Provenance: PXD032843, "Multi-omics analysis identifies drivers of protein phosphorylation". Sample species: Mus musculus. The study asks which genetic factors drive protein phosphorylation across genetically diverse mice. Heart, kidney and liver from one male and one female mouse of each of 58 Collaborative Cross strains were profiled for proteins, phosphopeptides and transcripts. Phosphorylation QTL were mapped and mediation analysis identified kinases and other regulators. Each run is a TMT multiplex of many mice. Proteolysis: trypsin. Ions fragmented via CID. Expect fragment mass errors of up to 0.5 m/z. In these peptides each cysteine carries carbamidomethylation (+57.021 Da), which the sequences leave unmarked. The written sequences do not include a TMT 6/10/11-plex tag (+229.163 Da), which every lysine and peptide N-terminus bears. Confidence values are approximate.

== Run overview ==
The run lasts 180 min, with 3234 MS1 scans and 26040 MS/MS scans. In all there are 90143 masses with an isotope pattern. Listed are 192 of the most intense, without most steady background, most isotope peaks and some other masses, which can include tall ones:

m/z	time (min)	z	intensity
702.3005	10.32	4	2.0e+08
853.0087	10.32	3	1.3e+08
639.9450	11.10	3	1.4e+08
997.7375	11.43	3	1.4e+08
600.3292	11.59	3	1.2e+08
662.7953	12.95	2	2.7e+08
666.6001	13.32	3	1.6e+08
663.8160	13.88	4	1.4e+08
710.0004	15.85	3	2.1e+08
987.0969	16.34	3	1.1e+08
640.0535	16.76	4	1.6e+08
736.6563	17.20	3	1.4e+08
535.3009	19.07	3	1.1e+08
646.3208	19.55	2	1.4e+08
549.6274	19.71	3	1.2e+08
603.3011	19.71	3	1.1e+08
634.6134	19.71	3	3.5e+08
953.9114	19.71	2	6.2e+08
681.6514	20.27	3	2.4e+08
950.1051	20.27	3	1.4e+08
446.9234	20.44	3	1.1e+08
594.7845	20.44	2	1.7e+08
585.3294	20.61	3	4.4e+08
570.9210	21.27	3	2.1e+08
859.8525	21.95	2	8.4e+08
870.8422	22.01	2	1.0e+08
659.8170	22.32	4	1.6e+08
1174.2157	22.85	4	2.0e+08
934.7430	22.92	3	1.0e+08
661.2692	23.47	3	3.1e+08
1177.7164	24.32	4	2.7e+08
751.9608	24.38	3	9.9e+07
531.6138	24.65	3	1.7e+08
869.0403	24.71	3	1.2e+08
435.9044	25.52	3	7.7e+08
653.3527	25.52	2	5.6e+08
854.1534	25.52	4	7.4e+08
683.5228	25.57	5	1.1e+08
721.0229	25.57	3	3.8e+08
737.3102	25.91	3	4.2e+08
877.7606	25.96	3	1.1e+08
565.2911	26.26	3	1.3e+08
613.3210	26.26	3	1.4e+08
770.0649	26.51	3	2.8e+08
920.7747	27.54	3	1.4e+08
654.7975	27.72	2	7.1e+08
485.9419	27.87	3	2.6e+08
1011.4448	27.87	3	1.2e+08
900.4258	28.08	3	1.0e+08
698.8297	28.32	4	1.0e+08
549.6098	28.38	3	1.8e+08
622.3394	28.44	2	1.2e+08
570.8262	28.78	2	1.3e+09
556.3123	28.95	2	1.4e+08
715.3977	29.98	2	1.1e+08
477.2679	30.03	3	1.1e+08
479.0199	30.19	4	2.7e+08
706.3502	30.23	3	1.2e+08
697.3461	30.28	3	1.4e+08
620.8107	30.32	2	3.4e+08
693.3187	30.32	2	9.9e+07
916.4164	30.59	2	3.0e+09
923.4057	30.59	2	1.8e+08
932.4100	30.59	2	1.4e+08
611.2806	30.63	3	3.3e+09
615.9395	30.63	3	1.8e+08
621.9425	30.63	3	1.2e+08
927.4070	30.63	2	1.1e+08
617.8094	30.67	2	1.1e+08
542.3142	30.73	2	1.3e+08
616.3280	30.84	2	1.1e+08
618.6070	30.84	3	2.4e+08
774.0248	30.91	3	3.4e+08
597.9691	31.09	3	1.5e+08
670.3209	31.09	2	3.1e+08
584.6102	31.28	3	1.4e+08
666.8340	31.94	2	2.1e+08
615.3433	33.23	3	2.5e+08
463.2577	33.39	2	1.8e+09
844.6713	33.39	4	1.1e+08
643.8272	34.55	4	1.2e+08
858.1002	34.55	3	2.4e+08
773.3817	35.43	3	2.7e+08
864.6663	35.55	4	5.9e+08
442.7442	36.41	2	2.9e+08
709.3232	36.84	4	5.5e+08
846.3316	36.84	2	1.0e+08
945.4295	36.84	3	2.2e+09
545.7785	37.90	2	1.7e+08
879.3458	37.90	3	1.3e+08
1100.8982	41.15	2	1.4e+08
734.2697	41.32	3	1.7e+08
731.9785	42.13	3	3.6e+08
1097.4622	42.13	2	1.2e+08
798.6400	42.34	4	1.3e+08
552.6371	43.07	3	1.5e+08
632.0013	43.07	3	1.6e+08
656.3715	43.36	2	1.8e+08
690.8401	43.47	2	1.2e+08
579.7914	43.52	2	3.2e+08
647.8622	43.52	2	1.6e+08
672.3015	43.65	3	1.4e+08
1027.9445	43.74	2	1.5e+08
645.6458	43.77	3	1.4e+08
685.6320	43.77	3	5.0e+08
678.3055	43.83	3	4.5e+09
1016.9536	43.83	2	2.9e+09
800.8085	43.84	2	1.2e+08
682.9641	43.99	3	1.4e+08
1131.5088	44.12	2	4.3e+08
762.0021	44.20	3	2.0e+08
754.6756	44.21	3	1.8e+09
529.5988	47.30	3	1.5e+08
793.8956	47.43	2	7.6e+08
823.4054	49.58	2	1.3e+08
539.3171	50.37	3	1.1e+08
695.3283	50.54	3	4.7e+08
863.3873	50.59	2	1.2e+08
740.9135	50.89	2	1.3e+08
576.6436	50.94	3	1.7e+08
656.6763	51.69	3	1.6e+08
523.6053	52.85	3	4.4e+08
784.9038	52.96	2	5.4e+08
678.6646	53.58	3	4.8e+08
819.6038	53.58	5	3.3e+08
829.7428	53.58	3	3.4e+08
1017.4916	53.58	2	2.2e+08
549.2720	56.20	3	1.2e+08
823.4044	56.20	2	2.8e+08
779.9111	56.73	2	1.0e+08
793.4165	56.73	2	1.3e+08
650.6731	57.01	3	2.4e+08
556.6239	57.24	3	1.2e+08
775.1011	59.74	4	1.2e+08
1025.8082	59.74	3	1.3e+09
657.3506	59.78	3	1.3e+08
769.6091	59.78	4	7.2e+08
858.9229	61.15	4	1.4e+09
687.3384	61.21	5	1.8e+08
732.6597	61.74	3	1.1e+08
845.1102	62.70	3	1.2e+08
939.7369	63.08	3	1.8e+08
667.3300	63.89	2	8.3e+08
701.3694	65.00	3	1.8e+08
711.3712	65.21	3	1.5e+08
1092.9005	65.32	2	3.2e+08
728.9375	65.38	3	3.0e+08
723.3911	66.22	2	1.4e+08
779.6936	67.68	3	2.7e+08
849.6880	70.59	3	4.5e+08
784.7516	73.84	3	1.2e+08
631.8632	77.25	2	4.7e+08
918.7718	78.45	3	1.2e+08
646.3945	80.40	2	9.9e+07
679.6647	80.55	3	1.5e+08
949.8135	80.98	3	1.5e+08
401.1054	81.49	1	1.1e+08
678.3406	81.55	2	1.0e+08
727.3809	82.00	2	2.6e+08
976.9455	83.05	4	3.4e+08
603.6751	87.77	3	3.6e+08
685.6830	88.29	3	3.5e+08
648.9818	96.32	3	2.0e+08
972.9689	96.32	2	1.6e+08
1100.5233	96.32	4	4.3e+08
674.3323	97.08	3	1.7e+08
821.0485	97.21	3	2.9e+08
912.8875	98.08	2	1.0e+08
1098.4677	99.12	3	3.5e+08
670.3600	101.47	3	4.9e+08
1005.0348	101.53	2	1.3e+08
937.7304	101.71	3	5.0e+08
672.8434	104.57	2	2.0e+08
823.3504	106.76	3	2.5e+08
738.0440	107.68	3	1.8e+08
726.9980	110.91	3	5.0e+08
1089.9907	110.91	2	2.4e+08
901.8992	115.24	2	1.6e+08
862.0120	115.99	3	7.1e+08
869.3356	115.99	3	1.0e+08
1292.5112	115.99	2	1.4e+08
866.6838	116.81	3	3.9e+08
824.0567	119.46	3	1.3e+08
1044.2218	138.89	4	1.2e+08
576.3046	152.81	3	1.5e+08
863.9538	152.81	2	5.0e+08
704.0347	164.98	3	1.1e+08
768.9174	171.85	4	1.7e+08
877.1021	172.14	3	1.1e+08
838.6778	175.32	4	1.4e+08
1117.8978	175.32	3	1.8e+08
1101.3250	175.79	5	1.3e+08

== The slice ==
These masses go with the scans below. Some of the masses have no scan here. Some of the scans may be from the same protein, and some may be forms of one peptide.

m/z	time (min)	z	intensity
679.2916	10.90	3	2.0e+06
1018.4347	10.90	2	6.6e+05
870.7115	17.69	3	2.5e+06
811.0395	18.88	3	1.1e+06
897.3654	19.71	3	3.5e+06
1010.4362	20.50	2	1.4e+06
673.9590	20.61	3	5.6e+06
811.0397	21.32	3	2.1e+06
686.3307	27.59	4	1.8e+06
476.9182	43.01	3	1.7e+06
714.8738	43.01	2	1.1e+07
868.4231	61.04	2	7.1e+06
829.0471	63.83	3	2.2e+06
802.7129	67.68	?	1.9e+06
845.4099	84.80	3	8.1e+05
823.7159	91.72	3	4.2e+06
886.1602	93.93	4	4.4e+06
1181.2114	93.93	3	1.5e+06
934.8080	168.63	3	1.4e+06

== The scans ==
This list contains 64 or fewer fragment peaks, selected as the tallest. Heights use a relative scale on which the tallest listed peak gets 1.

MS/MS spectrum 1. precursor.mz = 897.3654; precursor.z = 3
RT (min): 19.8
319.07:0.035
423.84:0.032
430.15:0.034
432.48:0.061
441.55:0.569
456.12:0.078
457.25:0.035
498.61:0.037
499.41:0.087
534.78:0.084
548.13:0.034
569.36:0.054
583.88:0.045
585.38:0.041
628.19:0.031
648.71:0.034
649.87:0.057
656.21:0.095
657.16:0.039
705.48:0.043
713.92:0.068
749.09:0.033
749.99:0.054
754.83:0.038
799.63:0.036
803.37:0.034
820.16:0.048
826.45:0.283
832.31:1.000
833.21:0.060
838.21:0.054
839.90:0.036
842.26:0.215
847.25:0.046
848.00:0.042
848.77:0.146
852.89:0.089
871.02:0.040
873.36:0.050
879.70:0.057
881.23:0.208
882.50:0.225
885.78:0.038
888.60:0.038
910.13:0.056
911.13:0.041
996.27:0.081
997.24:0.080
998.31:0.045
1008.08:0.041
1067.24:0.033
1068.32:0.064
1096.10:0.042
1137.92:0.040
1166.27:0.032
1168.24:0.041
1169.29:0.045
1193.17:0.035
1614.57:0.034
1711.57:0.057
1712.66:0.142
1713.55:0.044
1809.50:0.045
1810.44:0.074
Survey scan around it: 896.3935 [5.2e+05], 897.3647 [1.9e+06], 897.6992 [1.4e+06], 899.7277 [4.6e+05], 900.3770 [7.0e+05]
Candidates, best first:
1. AES(+79.97)ES(+79.97)DGQAEETADPQSLHSGR: 99%
Protein: Eukaryotic translation initiation factor 4 gamma 3 (Eif4g3, Q80XI3)
Ion assignments:
319.07,y3
430.15,b2
441.55,y8++
456.12,y4
498.61,y9++
628.19,b4-H3PO4
656.21,y6
657.16,y6 iso1
713.92,y13++
842.26,y16++
881.23,y8
910.13,b6-H3PO4
911.13,b6-H3PO4 iso1
996.27,y9
1008.08,b6
1067.24,y10
1166.27,b9-H3PO4
1168.24,y11
1193.17,b8
1711.57,b14-H3PO4
1809.50,b14

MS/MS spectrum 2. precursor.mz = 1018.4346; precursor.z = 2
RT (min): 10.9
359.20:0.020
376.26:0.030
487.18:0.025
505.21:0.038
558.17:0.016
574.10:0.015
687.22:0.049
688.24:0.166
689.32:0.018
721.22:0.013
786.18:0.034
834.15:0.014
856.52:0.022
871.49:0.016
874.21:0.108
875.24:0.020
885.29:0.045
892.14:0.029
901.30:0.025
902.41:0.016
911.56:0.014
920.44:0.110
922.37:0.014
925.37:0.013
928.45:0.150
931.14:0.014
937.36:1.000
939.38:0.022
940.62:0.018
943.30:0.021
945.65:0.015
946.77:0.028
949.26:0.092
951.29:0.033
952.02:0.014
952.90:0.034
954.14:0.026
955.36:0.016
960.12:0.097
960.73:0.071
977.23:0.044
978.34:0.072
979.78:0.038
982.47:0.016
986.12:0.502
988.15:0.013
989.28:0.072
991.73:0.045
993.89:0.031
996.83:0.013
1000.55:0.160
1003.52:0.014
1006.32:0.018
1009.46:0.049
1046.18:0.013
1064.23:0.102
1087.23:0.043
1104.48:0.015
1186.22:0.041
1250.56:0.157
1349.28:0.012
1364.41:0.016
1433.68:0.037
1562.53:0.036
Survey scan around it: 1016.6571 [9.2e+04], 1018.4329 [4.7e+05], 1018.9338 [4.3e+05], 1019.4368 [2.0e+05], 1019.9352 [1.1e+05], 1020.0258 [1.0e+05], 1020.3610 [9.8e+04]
Candidates, best first:
1. EQAEM(+15.99)DDADNS(+79.97)EK: 99%
Protein: Serine/threonine-protein kinase PRP4 homolog (Prp4k, Q61136)
Ion assignments:
376.26,y1
505.21,y2
687.22,b4
688.24,y4-H3PO4
689.32,y4-H3PO4 iso1
786.18,y4
874.21,y6-H3PO4
875.24,y6-H3PO4 iso1
901.30,y5
902.41,y5 iso1
949.26,b6
989.28,y7-H3PO4
1009.46,parent-H2O++
1064.23,b7
1087.23,y7
1104.48,y8-H3PO4
1250.56,b9
1433.68,b11-H3PO4
1562.53,b12-H3PO4

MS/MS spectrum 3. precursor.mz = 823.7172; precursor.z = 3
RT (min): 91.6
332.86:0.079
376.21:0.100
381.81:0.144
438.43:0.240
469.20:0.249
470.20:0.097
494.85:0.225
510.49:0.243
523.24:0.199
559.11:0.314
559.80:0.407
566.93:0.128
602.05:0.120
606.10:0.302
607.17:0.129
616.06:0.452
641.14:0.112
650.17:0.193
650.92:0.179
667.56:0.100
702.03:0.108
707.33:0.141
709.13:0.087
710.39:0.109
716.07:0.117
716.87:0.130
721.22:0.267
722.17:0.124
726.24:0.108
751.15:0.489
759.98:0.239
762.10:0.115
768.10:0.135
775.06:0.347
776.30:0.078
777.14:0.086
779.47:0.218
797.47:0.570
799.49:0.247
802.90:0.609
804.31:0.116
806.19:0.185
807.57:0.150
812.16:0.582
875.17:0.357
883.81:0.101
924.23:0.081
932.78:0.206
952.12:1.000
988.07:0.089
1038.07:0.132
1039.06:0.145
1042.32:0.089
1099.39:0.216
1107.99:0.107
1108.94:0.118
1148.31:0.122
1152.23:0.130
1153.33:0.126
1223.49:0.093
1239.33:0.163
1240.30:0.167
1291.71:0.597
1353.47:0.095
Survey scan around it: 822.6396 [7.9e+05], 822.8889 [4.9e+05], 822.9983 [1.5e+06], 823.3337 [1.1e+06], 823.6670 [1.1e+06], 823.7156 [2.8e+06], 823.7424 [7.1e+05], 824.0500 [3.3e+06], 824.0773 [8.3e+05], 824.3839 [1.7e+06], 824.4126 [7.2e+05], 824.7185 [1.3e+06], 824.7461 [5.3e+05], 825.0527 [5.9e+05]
Candidates, best first:
1. GS(+79.97)GNHLLELSNSMVDSQESR: 99%
Protein: G protein-regulated inducer of neurite outgrowth 3 (Gprin3, Q8BWS5)
Ion assignments:
332.86,b5-H3PO4++
381.81,b5++
494.85,b7++
559.11,b8++
566.93,b9-H3PO4++
606.10,y5
607.17,y5 iso1
616.06,b9++ or y16+++
667.56,b11-H3PO4++ or y12-H2O++
707.33,b11-H2O++
716.07,b11++
721.22,y6
722.17,y6 iso1
759.98,b12++
762.10,b5
777.14,b6-H3PO4
797.47,y14++
875.17,b6 or b14++
932.78,b15++
1099.39,b8-H2O or b19-H3PO4++
1148.31,b19++
1152.23,y10
1239.33,y11

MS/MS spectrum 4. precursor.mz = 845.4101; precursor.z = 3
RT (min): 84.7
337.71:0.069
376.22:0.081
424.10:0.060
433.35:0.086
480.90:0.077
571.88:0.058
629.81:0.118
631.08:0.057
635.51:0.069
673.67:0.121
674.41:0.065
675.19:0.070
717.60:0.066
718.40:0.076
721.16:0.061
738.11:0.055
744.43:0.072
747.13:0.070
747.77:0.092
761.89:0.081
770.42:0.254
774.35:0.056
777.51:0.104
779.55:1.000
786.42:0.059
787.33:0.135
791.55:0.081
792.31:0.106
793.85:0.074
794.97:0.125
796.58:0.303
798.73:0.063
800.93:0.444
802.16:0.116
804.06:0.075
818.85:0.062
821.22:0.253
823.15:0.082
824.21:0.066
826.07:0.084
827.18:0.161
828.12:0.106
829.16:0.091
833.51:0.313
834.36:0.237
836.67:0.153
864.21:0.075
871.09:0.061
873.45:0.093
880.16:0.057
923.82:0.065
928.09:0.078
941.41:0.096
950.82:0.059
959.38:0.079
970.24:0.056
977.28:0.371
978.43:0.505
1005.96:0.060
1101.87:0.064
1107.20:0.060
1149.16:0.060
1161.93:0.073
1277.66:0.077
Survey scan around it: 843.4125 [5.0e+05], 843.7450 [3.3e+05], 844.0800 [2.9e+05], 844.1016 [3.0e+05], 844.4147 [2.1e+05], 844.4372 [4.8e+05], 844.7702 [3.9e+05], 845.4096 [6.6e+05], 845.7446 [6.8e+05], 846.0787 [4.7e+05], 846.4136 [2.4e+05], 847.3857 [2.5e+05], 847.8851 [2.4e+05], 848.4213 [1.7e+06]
Candidates, best first:
1. TVM(+15.99)SLSLPSDGTGDSS(+79.97)PGSGK: 45%
2. TVM(+15.99)SLSLPS(+79.97)DGTGDSSPGSGK: 15%
3. TVM(+15.99)SLSLPSDGT(+79.97)GDSSPGSGK: 15%
4. TVM(+15.99)SLSLPSDGTGDS(+79.97)SPGSGK: 10%
Localization is not certain.
Protein: G protein-regulated inducer of neurite outgrowth 3 (Gprin3, Q8BWS5)
Ion assignments (best match):
337.71,y5++
376.22,y1
433.35,y2
629.81,y11++ or b10-H2O++
674.41,y5
770.42,y14-H2O++
777.51,b5
779.55,y14++
794.97,b14-H2O++
804.06,b14++

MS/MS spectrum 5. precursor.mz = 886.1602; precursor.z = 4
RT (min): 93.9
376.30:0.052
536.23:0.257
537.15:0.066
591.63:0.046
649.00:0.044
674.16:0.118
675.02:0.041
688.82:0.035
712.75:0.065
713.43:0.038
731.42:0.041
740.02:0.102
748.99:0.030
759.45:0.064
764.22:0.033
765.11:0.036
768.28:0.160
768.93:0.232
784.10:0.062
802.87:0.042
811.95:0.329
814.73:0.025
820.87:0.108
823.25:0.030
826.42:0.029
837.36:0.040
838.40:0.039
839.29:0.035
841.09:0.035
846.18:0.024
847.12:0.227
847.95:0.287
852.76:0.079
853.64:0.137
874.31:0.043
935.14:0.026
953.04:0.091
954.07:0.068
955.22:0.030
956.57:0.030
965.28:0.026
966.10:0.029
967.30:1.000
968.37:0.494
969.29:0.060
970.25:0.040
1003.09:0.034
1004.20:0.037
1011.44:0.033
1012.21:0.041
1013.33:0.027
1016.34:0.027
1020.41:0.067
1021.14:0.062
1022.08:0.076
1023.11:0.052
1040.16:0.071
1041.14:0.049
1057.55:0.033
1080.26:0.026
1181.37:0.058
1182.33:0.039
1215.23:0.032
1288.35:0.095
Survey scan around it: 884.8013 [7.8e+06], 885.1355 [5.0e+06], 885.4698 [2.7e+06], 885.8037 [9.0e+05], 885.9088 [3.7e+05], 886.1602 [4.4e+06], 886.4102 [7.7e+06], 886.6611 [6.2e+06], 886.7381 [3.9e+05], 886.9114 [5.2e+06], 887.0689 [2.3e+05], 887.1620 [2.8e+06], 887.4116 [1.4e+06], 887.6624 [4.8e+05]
Candidates, best first:
1. EEDAPPVPS(+79.97)PTSCTAASGPSLTDNSDICK: 45%
2. EEDAPPVPSPTS(+79.97)CTAASGPSLTDNSDICK: 15%
3. EEDAPPVPSPTSCTAAS(+79.97)GPSLTDNSDICK: 15%
4. EEDAPPVPSPTSCTAASGPS(+79.97)LTDNSDICK: 10%
Localization is not certain.
Protein: Eukaryotic translation initiation factor 4 gamma 3 (Eif4g3, Q80XI3)
Ion assignments (best match):
376.30,y1
536.23,y2
537.15,y2 iso1
674.16,b4
675.02,b4 iso1
740.02,y11++
764.22,y4
768.28,y12++
811.95,y13++
847.12,y14++
965.28,y6
967.30,b7
968.37,b7 iso1
1080.26,y7
1181.37,y8
1182.33,y8 iso1
1288.35,y22++ or y23-H3PO4++

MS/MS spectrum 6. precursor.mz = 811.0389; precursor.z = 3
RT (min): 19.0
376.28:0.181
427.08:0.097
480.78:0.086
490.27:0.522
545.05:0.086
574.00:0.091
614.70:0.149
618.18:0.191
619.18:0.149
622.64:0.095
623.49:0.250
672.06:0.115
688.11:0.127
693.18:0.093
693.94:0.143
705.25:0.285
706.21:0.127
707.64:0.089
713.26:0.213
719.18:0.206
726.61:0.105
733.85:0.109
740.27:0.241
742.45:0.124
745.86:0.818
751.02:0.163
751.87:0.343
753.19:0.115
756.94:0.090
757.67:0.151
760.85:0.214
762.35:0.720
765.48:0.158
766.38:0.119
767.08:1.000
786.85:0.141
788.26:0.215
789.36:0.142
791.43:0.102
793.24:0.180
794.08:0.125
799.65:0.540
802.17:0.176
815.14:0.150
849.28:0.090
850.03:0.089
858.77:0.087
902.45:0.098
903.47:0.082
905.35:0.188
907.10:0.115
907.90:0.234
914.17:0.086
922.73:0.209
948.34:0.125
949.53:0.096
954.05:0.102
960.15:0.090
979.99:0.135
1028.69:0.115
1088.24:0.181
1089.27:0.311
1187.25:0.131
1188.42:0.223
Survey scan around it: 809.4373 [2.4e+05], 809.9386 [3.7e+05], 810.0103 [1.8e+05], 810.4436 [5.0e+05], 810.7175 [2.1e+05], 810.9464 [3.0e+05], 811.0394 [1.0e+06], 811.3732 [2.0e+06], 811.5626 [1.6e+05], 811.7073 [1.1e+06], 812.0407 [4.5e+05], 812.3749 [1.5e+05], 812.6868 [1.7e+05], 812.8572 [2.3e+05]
Candidates, best first:
1. SVNEENGEVS(+79.97)EDQSQNK: 99%
Protein: Serine/threonine-protein kinase PRP4 homolog (Prp4k, Q61136)
Ion assignments:
376.28,y1
490.27,y2
618.18,y3
622.64,y8++
693.18,b11-H3PO4++
705.25,y4
706.21,y4 iso1
742.45,b11++
765.48,y11++
788.26,b5
789.36,b5 iso1
799.65,b12++
902.45,b6 or y14-H3PO4++
948.34,y6
949.53,y6 iso1
1088.24,b8

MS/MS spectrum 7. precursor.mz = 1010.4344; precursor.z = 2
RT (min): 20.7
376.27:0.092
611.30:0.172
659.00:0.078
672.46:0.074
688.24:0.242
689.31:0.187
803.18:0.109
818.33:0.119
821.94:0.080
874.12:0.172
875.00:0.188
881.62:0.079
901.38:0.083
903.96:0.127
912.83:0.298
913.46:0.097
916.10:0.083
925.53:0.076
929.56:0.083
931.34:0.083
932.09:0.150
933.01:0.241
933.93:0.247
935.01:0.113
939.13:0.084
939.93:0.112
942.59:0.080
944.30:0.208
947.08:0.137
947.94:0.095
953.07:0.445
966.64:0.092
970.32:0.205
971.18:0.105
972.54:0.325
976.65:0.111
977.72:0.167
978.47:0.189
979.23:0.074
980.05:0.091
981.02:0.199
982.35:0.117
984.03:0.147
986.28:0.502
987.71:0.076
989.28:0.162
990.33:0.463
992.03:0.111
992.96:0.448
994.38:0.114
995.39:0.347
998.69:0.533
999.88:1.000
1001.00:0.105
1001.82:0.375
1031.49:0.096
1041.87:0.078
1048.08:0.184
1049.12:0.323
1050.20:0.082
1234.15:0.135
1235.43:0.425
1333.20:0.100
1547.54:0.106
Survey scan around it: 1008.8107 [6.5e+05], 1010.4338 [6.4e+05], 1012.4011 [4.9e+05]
Relative to scan 2, this peptide measures about 16.00 Da lighter. Moved by the same mass: scan 2's b6 to 933.01, b7 to 1048.08, b9 to 1234.15.
Candidates, best first:
1. EQAEMDDADNS(+79.97)EK: 99%
Protein: Serine/threonine-protein kinase PRP4 homolog (Prp4k, Q61136)
Ion assignments:
659.00,a4
688.24,y4-H3PO4
803.18,y5-H3PO4
818.33,b5
821.94,y12-H2O++
874.12,y6-H3PO4
916.10,b6-NH3
933.01,b6
972.54,y6
989.28,y7-H3PO4
1048.08,b7
1234.15,b9
1235.43,y9-H3PO4
1333.20,y9

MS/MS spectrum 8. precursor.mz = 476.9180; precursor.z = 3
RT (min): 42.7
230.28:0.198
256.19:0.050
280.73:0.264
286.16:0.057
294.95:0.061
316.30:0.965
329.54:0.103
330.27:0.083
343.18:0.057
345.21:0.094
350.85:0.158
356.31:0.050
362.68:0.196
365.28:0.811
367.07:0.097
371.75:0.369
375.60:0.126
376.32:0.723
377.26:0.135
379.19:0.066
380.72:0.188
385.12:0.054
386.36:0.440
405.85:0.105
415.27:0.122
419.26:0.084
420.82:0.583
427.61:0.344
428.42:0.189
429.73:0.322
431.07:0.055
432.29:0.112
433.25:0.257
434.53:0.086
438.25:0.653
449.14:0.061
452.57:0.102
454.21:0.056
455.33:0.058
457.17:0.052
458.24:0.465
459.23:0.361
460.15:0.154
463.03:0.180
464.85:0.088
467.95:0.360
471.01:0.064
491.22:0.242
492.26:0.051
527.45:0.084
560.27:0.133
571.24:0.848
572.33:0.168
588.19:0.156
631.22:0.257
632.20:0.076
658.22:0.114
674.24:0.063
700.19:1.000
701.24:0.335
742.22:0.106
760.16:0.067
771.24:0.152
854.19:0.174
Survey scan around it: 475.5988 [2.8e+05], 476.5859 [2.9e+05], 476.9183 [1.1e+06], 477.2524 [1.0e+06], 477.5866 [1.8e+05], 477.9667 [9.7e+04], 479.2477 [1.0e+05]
Candidates, best first:
1. EVIEAS(+79.97)DK: 99%
Protein: Serine/threonine-protein kinase PRP4 homolog (Prp4k, Q61136)
Ion assignments:
316.30,y4-H3PO4++
329.54,y3++
350.85,b4++
365.28,y4++
376.32,y1
377.26,y1 iso1
380.72,y5-H3PO4++
386.36,b5++
420.82,b6-H3PO4++ or y5-H2O++
429.73,y5++
458.24,b2
471.01,parent-H2O+++
491.22,y2
492.26,y2 iso1
560.27,y3-H3PO4
571.24,b3
572.33,b3 iso1
631.22,y4-H3PO4
632.20,y4-H3PO4 iso1
658.22,y3
700.19,b4
701.24,b4 iso1
771.24,b5

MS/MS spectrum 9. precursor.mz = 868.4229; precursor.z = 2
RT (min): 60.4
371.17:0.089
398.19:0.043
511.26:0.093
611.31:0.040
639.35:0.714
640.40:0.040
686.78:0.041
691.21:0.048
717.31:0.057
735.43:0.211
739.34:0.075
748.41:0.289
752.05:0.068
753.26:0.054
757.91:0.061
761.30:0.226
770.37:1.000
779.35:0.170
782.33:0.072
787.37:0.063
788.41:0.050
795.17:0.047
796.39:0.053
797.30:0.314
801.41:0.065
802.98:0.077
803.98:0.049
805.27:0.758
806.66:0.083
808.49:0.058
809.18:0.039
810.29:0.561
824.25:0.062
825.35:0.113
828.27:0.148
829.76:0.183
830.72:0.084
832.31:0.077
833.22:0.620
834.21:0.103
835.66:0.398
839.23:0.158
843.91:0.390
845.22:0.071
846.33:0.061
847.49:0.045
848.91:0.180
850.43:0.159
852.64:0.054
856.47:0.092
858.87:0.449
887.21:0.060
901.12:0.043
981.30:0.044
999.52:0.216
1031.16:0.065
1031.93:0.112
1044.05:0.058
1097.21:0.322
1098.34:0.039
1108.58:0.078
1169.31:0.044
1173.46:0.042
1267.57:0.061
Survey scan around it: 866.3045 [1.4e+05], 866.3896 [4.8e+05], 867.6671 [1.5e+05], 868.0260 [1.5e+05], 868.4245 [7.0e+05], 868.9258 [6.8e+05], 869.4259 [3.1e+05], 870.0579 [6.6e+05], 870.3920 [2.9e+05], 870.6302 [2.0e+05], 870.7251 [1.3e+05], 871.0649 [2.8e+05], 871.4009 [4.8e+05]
Candidates, best first: not identified

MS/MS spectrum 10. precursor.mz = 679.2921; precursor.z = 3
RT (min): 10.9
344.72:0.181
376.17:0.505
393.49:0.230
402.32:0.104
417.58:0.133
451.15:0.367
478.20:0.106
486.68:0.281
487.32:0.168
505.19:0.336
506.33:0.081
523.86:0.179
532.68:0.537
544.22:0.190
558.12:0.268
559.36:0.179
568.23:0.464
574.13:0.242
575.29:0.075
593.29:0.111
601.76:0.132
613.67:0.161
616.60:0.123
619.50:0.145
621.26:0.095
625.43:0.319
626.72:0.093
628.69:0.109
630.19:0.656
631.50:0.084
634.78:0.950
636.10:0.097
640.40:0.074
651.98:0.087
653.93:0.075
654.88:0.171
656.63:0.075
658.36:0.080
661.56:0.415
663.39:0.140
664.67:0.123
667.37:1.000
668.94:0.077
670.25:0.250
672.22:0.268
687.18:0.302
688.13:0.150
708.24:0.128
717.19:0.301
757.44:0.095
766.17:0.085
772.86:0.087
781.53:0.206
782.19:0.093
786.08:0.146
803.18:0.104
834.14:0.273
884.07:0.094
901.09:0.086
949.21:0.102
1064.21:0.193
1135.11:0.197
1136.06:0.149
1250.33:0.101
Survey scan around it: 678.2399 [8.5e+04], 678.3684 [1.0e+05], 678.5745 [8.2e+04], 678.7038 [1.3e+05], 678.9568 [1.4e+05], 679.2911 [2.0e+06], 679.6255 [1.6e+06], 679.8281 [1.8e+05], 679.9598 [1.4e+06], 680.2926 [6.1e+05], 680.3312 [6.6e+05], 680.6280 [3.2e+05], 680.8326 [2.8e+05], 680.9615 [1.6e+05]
Same neutral mass as scan 2, in a different charge state and at about the same time. The peaks in common include that scan's b4, b6, b7, b9, y1, y2, y4 and y5.
Candidates, best first:
1. EQAEM(+15.99)DDADNS(+79.97)EK: 99%
Protein: Serine/threonine-protein kinase PRP4 homolog (Prp4k, Q61136)
Ion assignments:
376.17,y1
393.49,y4++
451.15,y5++
486.68,y6++
505.19,y2
506.33,y2 iso1
532.68,b7++
544.22,y7++
558.12,b3
568.23,b8++
574.13,y3-H3PO4
575.29,y3-H3PO4 iso1
601.76,y8++
616.60,b9-H2O++
625.43,b9++
653.93,y3-H2O
668.94,b4-H2O
670.25,b4-NH3
672.22,y3
687.18,b4
717.19,b11-H3PO4++
766.17,b11++ or y11-H2O++
786.08,y4
803.18,y5-H3PO4
834.14,b5
901.09,y5
949.21,b6
1064.21,b7
1250.33,b9

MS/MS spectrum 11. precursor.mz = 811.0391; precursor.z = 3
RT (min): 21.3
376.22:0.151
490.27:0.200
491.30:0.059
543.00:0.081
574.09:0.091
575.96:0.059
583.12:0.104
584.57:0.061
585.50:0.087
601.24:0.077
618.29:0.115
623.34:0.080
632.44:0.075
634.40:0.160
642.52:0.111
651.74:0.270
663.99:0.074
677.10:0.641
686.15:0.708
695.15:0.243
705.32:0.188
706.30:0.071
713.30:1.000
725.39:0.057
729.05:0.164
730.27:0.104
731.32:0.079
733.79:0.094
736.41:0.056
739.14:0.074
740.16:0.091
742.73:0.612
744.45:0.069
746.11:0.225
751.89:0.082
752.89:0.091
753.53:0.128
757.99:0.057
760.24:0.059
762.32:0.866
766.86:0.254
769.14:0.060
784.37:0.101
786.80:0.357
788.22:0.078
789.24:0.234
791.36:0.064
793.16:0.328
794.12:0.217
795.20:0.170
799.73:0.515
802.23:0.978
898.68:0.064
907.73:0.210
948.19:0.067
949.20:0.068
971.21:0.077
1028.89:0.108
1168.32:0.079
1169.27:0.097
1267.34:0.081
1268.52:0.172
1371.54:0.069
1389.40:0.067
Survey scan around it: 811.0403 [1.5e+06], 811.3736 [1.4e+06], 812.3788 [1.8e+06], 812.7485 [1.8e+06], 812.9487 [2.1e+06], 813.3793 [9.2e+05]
The same precursor as scan 6, but 2 min later. A modification may sit on another residue here, which would move the fragments between the two sites. Recurring here: that scan's b11++, b12++, y1, y2, y3 and y4.
Candidates, best first:
1. S(+79.97)VNEENGEVSEDQSQNK: 90%
Protein: Serine/threonine-protein kinase PRP4 homolog (Prp4k, Q61136)
Ion assignments:
376.22,y1
490.27,y2
491.30,y2 iso1
583.12,y8++
585.50,b9-H3PO4++
601.24,y3-NH3
618.29,y3
623.34,y9-H2O++
632.44,y9++
634.40,b9++
705.32,y4
706.30,y4 iso1
725.39,y11++
739.14,b4
742.73,b11++
799.73,b12++
907.73,b14++
1028.89,b16++
1168.32,b8
1267.34,b9

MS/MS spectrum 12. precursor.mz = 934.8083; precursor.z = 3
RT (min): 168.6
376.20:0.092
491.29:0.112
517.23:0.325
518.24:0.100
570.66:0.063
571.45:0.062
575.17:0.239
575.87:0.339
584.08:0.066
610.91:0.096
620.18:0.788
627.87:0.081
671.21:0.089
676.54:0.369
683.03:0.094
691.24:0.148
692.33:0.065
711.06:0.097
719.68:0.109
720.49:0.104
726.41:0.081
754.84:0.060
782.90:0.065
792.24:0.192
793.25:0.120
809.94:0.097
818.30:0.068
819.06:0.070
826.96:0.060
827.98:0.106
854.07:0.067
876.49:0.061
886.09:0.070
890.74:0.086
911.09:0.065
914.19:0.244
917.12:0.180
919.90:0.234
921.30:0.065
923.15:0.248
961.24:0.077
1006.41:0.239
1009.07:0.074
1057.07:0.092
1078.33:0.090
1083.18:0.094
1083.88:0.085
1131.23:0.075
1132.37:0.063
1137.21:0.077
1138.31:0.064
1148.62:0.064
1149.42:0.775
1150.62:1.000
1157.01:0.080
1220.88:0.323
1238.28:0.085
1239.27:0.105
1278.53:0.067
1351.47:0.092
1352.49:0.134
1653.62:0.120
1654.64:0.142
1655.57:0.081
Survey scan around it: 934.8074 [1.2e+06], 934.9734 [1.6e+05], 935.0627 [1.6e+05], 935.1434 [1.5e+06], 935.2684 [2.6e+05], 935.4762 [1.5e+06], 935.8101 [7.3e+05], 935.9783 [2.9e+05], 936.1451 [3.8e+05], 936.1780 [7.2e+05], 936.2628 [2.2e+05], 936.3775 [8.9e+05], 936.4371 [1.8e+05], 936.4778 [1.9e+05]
Candidates, best first:
1. SSLPS(+79.97)PMSAALSSQPLFTAEDK: 90%
2. SSLPSPMS(+79.97)AALSSQPLFTAEDK: 5%
Localization is not certain.
Protein: Eukaryotic translation initiation factor 4 gamma 3 (Eif4g3, Q80XI3)
Ion assignments (best match):
376.20,y1
491.29,y2
517.23,b3
518.24,b3 iso1
570.66,b10-H3PO4++
575.17,y8++
620.18,y3
671.21,b12-H3PO4++
676.54,b11++
683.03,y10++
691.24,y4
692.33,y4 iso1
719.68,b12++
726.41,y11++
782.90,y12++
792.24,y5
793.25,y5 iso1
826.96,b15-H3PO4++
854.07,y14++
921.30,y6-H2O
1006.41,b17++
1078.33,b8-H2O
1083.18,b19-H2O++
1149.42,y8
1351.47,b11
1653.62,b14
1654.64,b14 iso1

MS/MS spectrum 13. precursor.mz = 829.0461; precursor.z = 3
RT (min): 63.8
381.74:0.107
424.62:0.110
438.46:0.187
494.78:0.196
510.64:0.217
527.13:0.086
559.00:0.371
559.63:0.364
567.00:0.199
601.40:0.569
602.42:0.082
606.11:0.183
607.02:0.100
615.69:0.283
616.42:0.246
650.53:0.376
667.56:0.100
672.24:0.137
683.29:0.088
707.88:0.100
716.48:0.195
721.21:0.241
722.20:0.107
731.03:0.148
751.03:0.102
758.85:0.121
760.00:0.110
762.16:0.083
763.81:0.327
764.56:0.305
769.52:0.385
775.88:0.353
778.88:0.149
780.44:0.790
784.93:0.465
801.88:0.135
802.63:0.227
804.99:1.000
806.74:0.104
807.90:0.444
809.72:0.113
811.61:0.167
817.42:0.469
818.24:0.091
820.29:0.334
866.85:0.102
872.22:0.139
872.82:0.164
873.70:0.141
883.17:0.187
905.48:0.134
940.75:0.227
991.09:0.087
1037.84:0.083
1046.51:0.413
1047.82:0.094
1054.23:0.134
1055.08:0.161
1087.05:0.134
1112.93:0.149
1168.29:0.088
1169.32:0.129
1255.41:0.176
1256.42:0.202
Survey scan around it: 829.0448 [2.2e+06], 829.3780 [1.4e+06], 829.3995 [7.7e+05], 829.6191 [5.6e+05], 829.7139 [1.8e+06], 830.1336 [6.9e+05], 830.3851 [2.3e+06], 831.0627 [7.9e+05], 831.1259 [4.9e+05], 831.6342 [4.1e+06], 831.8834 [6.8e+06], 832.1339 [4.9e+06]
Against scan 3, this peptide measures about 15.99 Da heavier. The peaks in common include scan 3's b5, b5++, b7++, b11++, y5 and y6. Moved by the same mass, divided by the ion's charge: that scan's b15++ to 940.75, y10 to 1168.29, y11 to 1255.41.
Candidates, best first:
1. GS(+79.97)GNHLLELSNSM(+15.99)VDSQESR: 99%
Protein: G protein-regulated inducer of neurite outgrowth 3 (Gprin3, Q8BWS5)
Ion assignments:
381.74,b5++
438.46,b6++
494.78,b7++
559.63,b8++
567.00,b9-H3PO4++
606.11,y5
650.53,b10-H2O++
667.56,b11-H3PO4++
716.48,b11++
721.21,y6
722.20,y6 iso1
751.03,b12-H2O++
762.16,b5
820.29,y7
883.17,b14++
940.75,b15++
1168.29,y10
1255.41,y11

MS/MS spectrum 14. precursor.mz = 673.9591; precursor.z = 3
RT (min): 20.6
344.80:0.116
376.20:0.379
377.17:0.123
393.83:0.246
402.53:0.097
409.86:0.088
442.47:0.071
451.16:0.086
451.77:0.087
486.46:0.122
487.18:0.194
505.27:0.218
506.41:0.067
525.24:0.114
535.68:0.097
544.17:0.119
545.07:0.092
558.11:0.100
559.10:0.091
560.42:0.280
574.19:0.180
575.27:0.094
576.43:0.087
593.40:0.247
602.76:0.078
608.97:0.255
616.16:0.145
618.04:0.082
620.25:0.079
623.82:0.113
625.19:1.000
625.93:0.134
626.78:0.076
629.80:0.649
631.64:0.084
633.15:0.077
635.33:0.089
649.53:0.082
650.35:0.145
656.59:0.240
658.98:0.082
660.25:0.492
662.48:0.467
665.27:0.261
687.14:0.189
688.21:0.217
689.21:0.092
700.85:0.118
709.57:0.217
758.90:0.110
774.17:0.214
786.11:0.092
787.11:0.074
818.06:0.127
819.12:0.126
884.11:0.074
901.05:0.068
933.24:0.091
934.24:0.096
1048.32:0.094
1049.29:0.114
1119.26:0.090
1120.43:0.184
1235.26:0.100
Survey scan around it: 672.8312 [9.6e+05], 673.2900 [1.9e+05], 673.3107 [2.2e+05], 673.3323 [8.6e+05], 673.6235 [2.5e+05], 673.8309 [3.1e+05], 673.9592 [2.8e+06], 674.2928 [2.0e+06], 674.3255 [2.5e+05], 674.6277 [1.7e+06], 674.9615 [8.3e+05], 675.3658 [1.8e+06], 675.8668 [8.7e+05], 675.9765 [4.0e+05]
Against scan 10, this peptide measures about 16.00 Da lighter. Recurring here: scan 10's y1, y2, y4++, y5++ and y7++. Shifted by that mass, divided by the ion's charge: scan 10's b7 to 1048.32, b8++ to 560.42.
Candidates, best first:
1. EQAEMDDADNS(+79.97)EK: 99%
Protein: Serine/threonine-protein kinase PRP4 homolog (Prp4k, Q61136)
Ion assignments:
376.20,y1
377.17,y1 iso1
393.83,y4++
451.16,y5++
487.18,b2
505.27,y2
506.41,y2 iso1
544.17,y7++
560.42,b8++
574.19,y3-H3PO4
688.21,y4-H3PO4
689.21,y4-H3PO4 iso1
1048.32,b7

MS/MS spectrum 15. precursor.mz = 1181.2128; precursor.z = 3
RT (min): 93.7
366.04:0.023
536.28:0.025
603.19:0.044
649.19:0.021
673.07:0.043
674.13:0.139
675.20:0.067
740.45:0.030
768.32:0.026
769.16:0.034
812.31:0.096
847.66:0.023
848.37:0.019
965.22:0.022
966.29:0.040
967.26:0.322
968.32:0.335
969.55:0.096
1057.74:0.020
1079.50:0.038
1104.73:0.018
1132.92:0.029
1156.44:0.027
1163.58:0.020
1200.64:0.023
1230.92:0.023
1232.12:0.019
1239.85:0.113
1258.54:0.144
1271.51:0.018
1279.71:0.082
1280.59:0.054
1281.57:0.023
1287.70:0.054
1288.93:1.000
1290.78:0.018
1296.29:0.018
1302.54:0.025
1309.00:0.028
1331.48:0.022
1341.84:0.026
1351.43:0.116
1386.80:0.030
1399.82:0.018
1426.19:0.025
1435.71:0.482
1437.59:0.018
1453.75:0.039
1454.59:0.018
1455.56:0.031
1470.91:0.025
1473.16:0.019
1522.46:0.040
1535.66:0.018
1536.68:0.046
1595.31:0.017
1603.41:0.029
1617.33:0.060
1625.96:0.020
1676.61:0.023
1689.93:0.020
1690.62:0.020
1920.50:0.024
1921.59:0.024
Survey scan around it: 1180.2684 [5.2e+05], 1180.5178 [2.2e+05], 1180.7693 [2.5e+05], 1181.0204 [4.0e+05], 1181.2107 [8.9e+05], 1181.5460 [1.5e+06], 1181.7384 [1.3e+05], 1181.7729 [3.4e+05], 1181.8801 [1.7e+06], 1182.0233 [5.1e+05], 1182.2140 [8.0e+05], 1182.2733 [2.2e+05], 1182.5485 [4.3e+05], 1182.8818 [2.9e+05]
Candidates, best first:
1. EEDAPPVPS(+79.97)PTSCTAASGPSLTDNSDICK: 75%
2. EEDAPPVPSPTS(+79.97)CTAASGPSLTDNSDICK: 10%
Localization is not certain.
Protein: Eukaryotic translation initiation factor 4 gamma 3 (Eif4g3, Q80XI3)
Ion assignments (best match):
536.28,y2
603.19,b3
649.19,y3
674.13,b4
675.20,b4 iso1
768.32,y12++
812.31,y13++
847.66,y14++
965.22,y6
967.26,b7
1239.85,b23-H3PO4++ or y21++
1279.71,y22-NH3++ or b23-H2O++
1288.93,b23++
1331.48,b11-H3PO4
1535.66,y12
1676.61,b13

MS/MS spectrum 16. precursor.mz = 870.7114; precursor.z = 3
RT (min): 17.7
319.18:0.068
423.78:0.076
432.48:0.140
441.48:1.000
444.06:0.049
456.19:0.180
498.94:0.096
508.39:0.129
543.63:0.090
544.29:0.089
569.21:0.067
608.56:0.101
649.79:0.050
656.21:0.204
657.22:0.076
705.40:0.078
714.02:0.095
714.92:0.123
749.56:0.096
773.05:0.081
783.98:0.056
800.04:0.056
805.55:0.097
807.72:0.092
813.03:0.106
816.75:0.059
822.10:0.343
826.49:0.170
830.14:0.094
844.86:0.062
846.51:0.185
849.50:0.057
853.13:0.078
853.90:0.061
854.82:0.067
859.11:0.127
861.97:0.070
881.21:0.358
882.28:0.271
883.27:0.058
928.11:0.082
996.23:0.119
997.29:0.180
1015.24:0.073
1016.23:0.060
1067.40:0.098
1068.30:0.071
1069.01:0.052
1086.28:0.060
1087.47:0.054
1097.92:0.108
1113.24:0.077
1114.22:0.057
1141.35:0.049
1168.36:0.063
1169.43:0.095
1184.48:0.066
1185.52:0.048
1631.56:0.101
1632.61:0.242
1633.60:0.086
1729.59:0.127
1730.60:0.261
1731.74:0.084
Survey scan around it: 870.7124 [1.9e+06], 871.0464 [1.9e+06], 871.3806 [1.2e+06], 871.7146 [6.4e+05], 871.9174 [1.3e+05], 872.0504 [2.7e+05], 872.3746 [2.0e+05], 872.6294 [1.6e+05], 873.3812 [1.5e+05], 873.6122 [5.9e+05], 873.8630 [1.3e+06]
Relative to scan 1, this peptide measures about 79.96 Da lighter. Recurring here: that scan's y4, y6, y8, y8++, y9, y10, y11 and y13++. Shifted by that mass: that scan's b6 to 928.11, b8 to 1113.24, b14 to 1729.59.
Candidates, best first:
1. AES(+79.97)ESDGQAEETADPQSLHSGR: 55%
2. AESES(+79.97)DGQAEETADPQSLHSGR: 45%
Localization is not certain.
Protein: Eukaryotic translation initiation factor 4 gamma 3 (Eif4g3, Q80XI3)
Ion assignments (best match):
319.18,y3
441.48,y8++
456.19,y4
498.94,y9++ or b3-H3PO4
543.63,b9-H3PO4++
656.21,y6
657.22,y6 iso1
714.02,y13++
749.56,y14++
807.72,b13++
813.03,b5 or y15++
830.14,b6-H3PO4
881.21,y8
928.11,b6
996.23,y9
1015.24,b8-H3PO4
1016.23,b8-H3PO4 iso1
1067.40,y10
1068.30,y10 iso1
1069.01,b18-H2O++
1086.28,b9-H3PO4
1097.92,b19-H3PO4++
1113.24,b8
1114.22,b8 iso1
1141.35,b20-H3PO4++
1168.36,y11
1169.43,b21-H3PO4++
1184.48,b9
1185.52,b9 iso1
1631.56,b14-H3PO4
1729.59,b14

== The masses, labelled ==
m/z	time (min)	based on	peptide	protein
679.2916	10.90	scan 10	EQAEM(+15.99)DDADNS(+79.97)EK	Prp4k
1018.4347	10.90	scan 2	EQAEM(+15.99)DDADNS(+79.97)EK	Prp4k
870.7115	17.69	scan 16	AES(+79.97)ESDGQAEETADPQSLHSGR (site uncertain)	Eif4g3
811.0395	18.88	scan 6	SVNEENGEVS(+79.97)EDQSQNK	Prp4k
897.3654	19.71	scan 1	AES(+79.97)ES(+79.97)DGQAEETADPQSLHSGR	Eif4g3
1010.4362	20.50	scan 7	EQAEMDDADNS(+79.97)EK	Prp4k
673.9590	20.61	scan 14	EQAEMDDADNS(+79.97)EK	Prp4k
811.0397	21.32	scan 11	S(+79.97)VNEENGEVSEDQSQNK	Prp4k
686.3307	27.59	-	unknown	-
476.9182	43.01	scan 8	EVIEAS(+79.97)DK	Prp4k
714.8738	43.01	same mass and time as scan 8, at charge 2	EVIEAS(+79.97)DK	Prp4k
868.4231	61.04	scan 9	unknown	-
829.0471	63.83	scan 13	GS(+79.97)GNHLLELSNSM(+15.99)VDSQESR	Gprin3
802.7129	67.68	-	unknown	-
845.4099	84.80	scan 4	TVM(+15.99)SLSLPSDGTGDSS(+79.97)PGSGK (site uncertain)	Gprin3
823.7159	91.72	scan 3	GS(+79.97)GNHLLELSNSMVDSQESR	Gprin3
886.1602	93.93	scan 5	EEDAPPVPS(+79.97)PTSCTAASGPSLTDNSDICK (site uncertain)	Eif4g3
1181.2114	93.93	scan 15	EEDAPPVPS(+79.97)PTSCTAASGPSLTDNSDICK (site uncertain)	Eif4g3
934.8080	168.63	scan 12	SSLPS(+79.97)PMSAALSSQPLFTAEDK (site uncertain)	Eif4g3

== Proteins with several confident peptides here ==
- Scans 1, 5, 12, 15 and 16: 3 peptides of Eukaryotic translation initiation factor 4 gamma 3 (Eif4g3, Q80XI3). These scans cover residues 277-298, 306-334 and 468-489 of its 1579 residues.
- Scans 2, 6, 7, 8, 10, 11 and 14: 3 peptides of Serine/threonine-protein kinase PRP4 homolog (Prp4k, Q61136). These scans cover residues 11-40 and 83-90 of its 1007 residues.
- Scans 3, 4 and 13: 2 peptides of G protein-regulated inducer of neurite outgrowth 3 (Gprin3, Q8BWS5). These scans cover residues 358-377 and 590-610 of its 763 residues.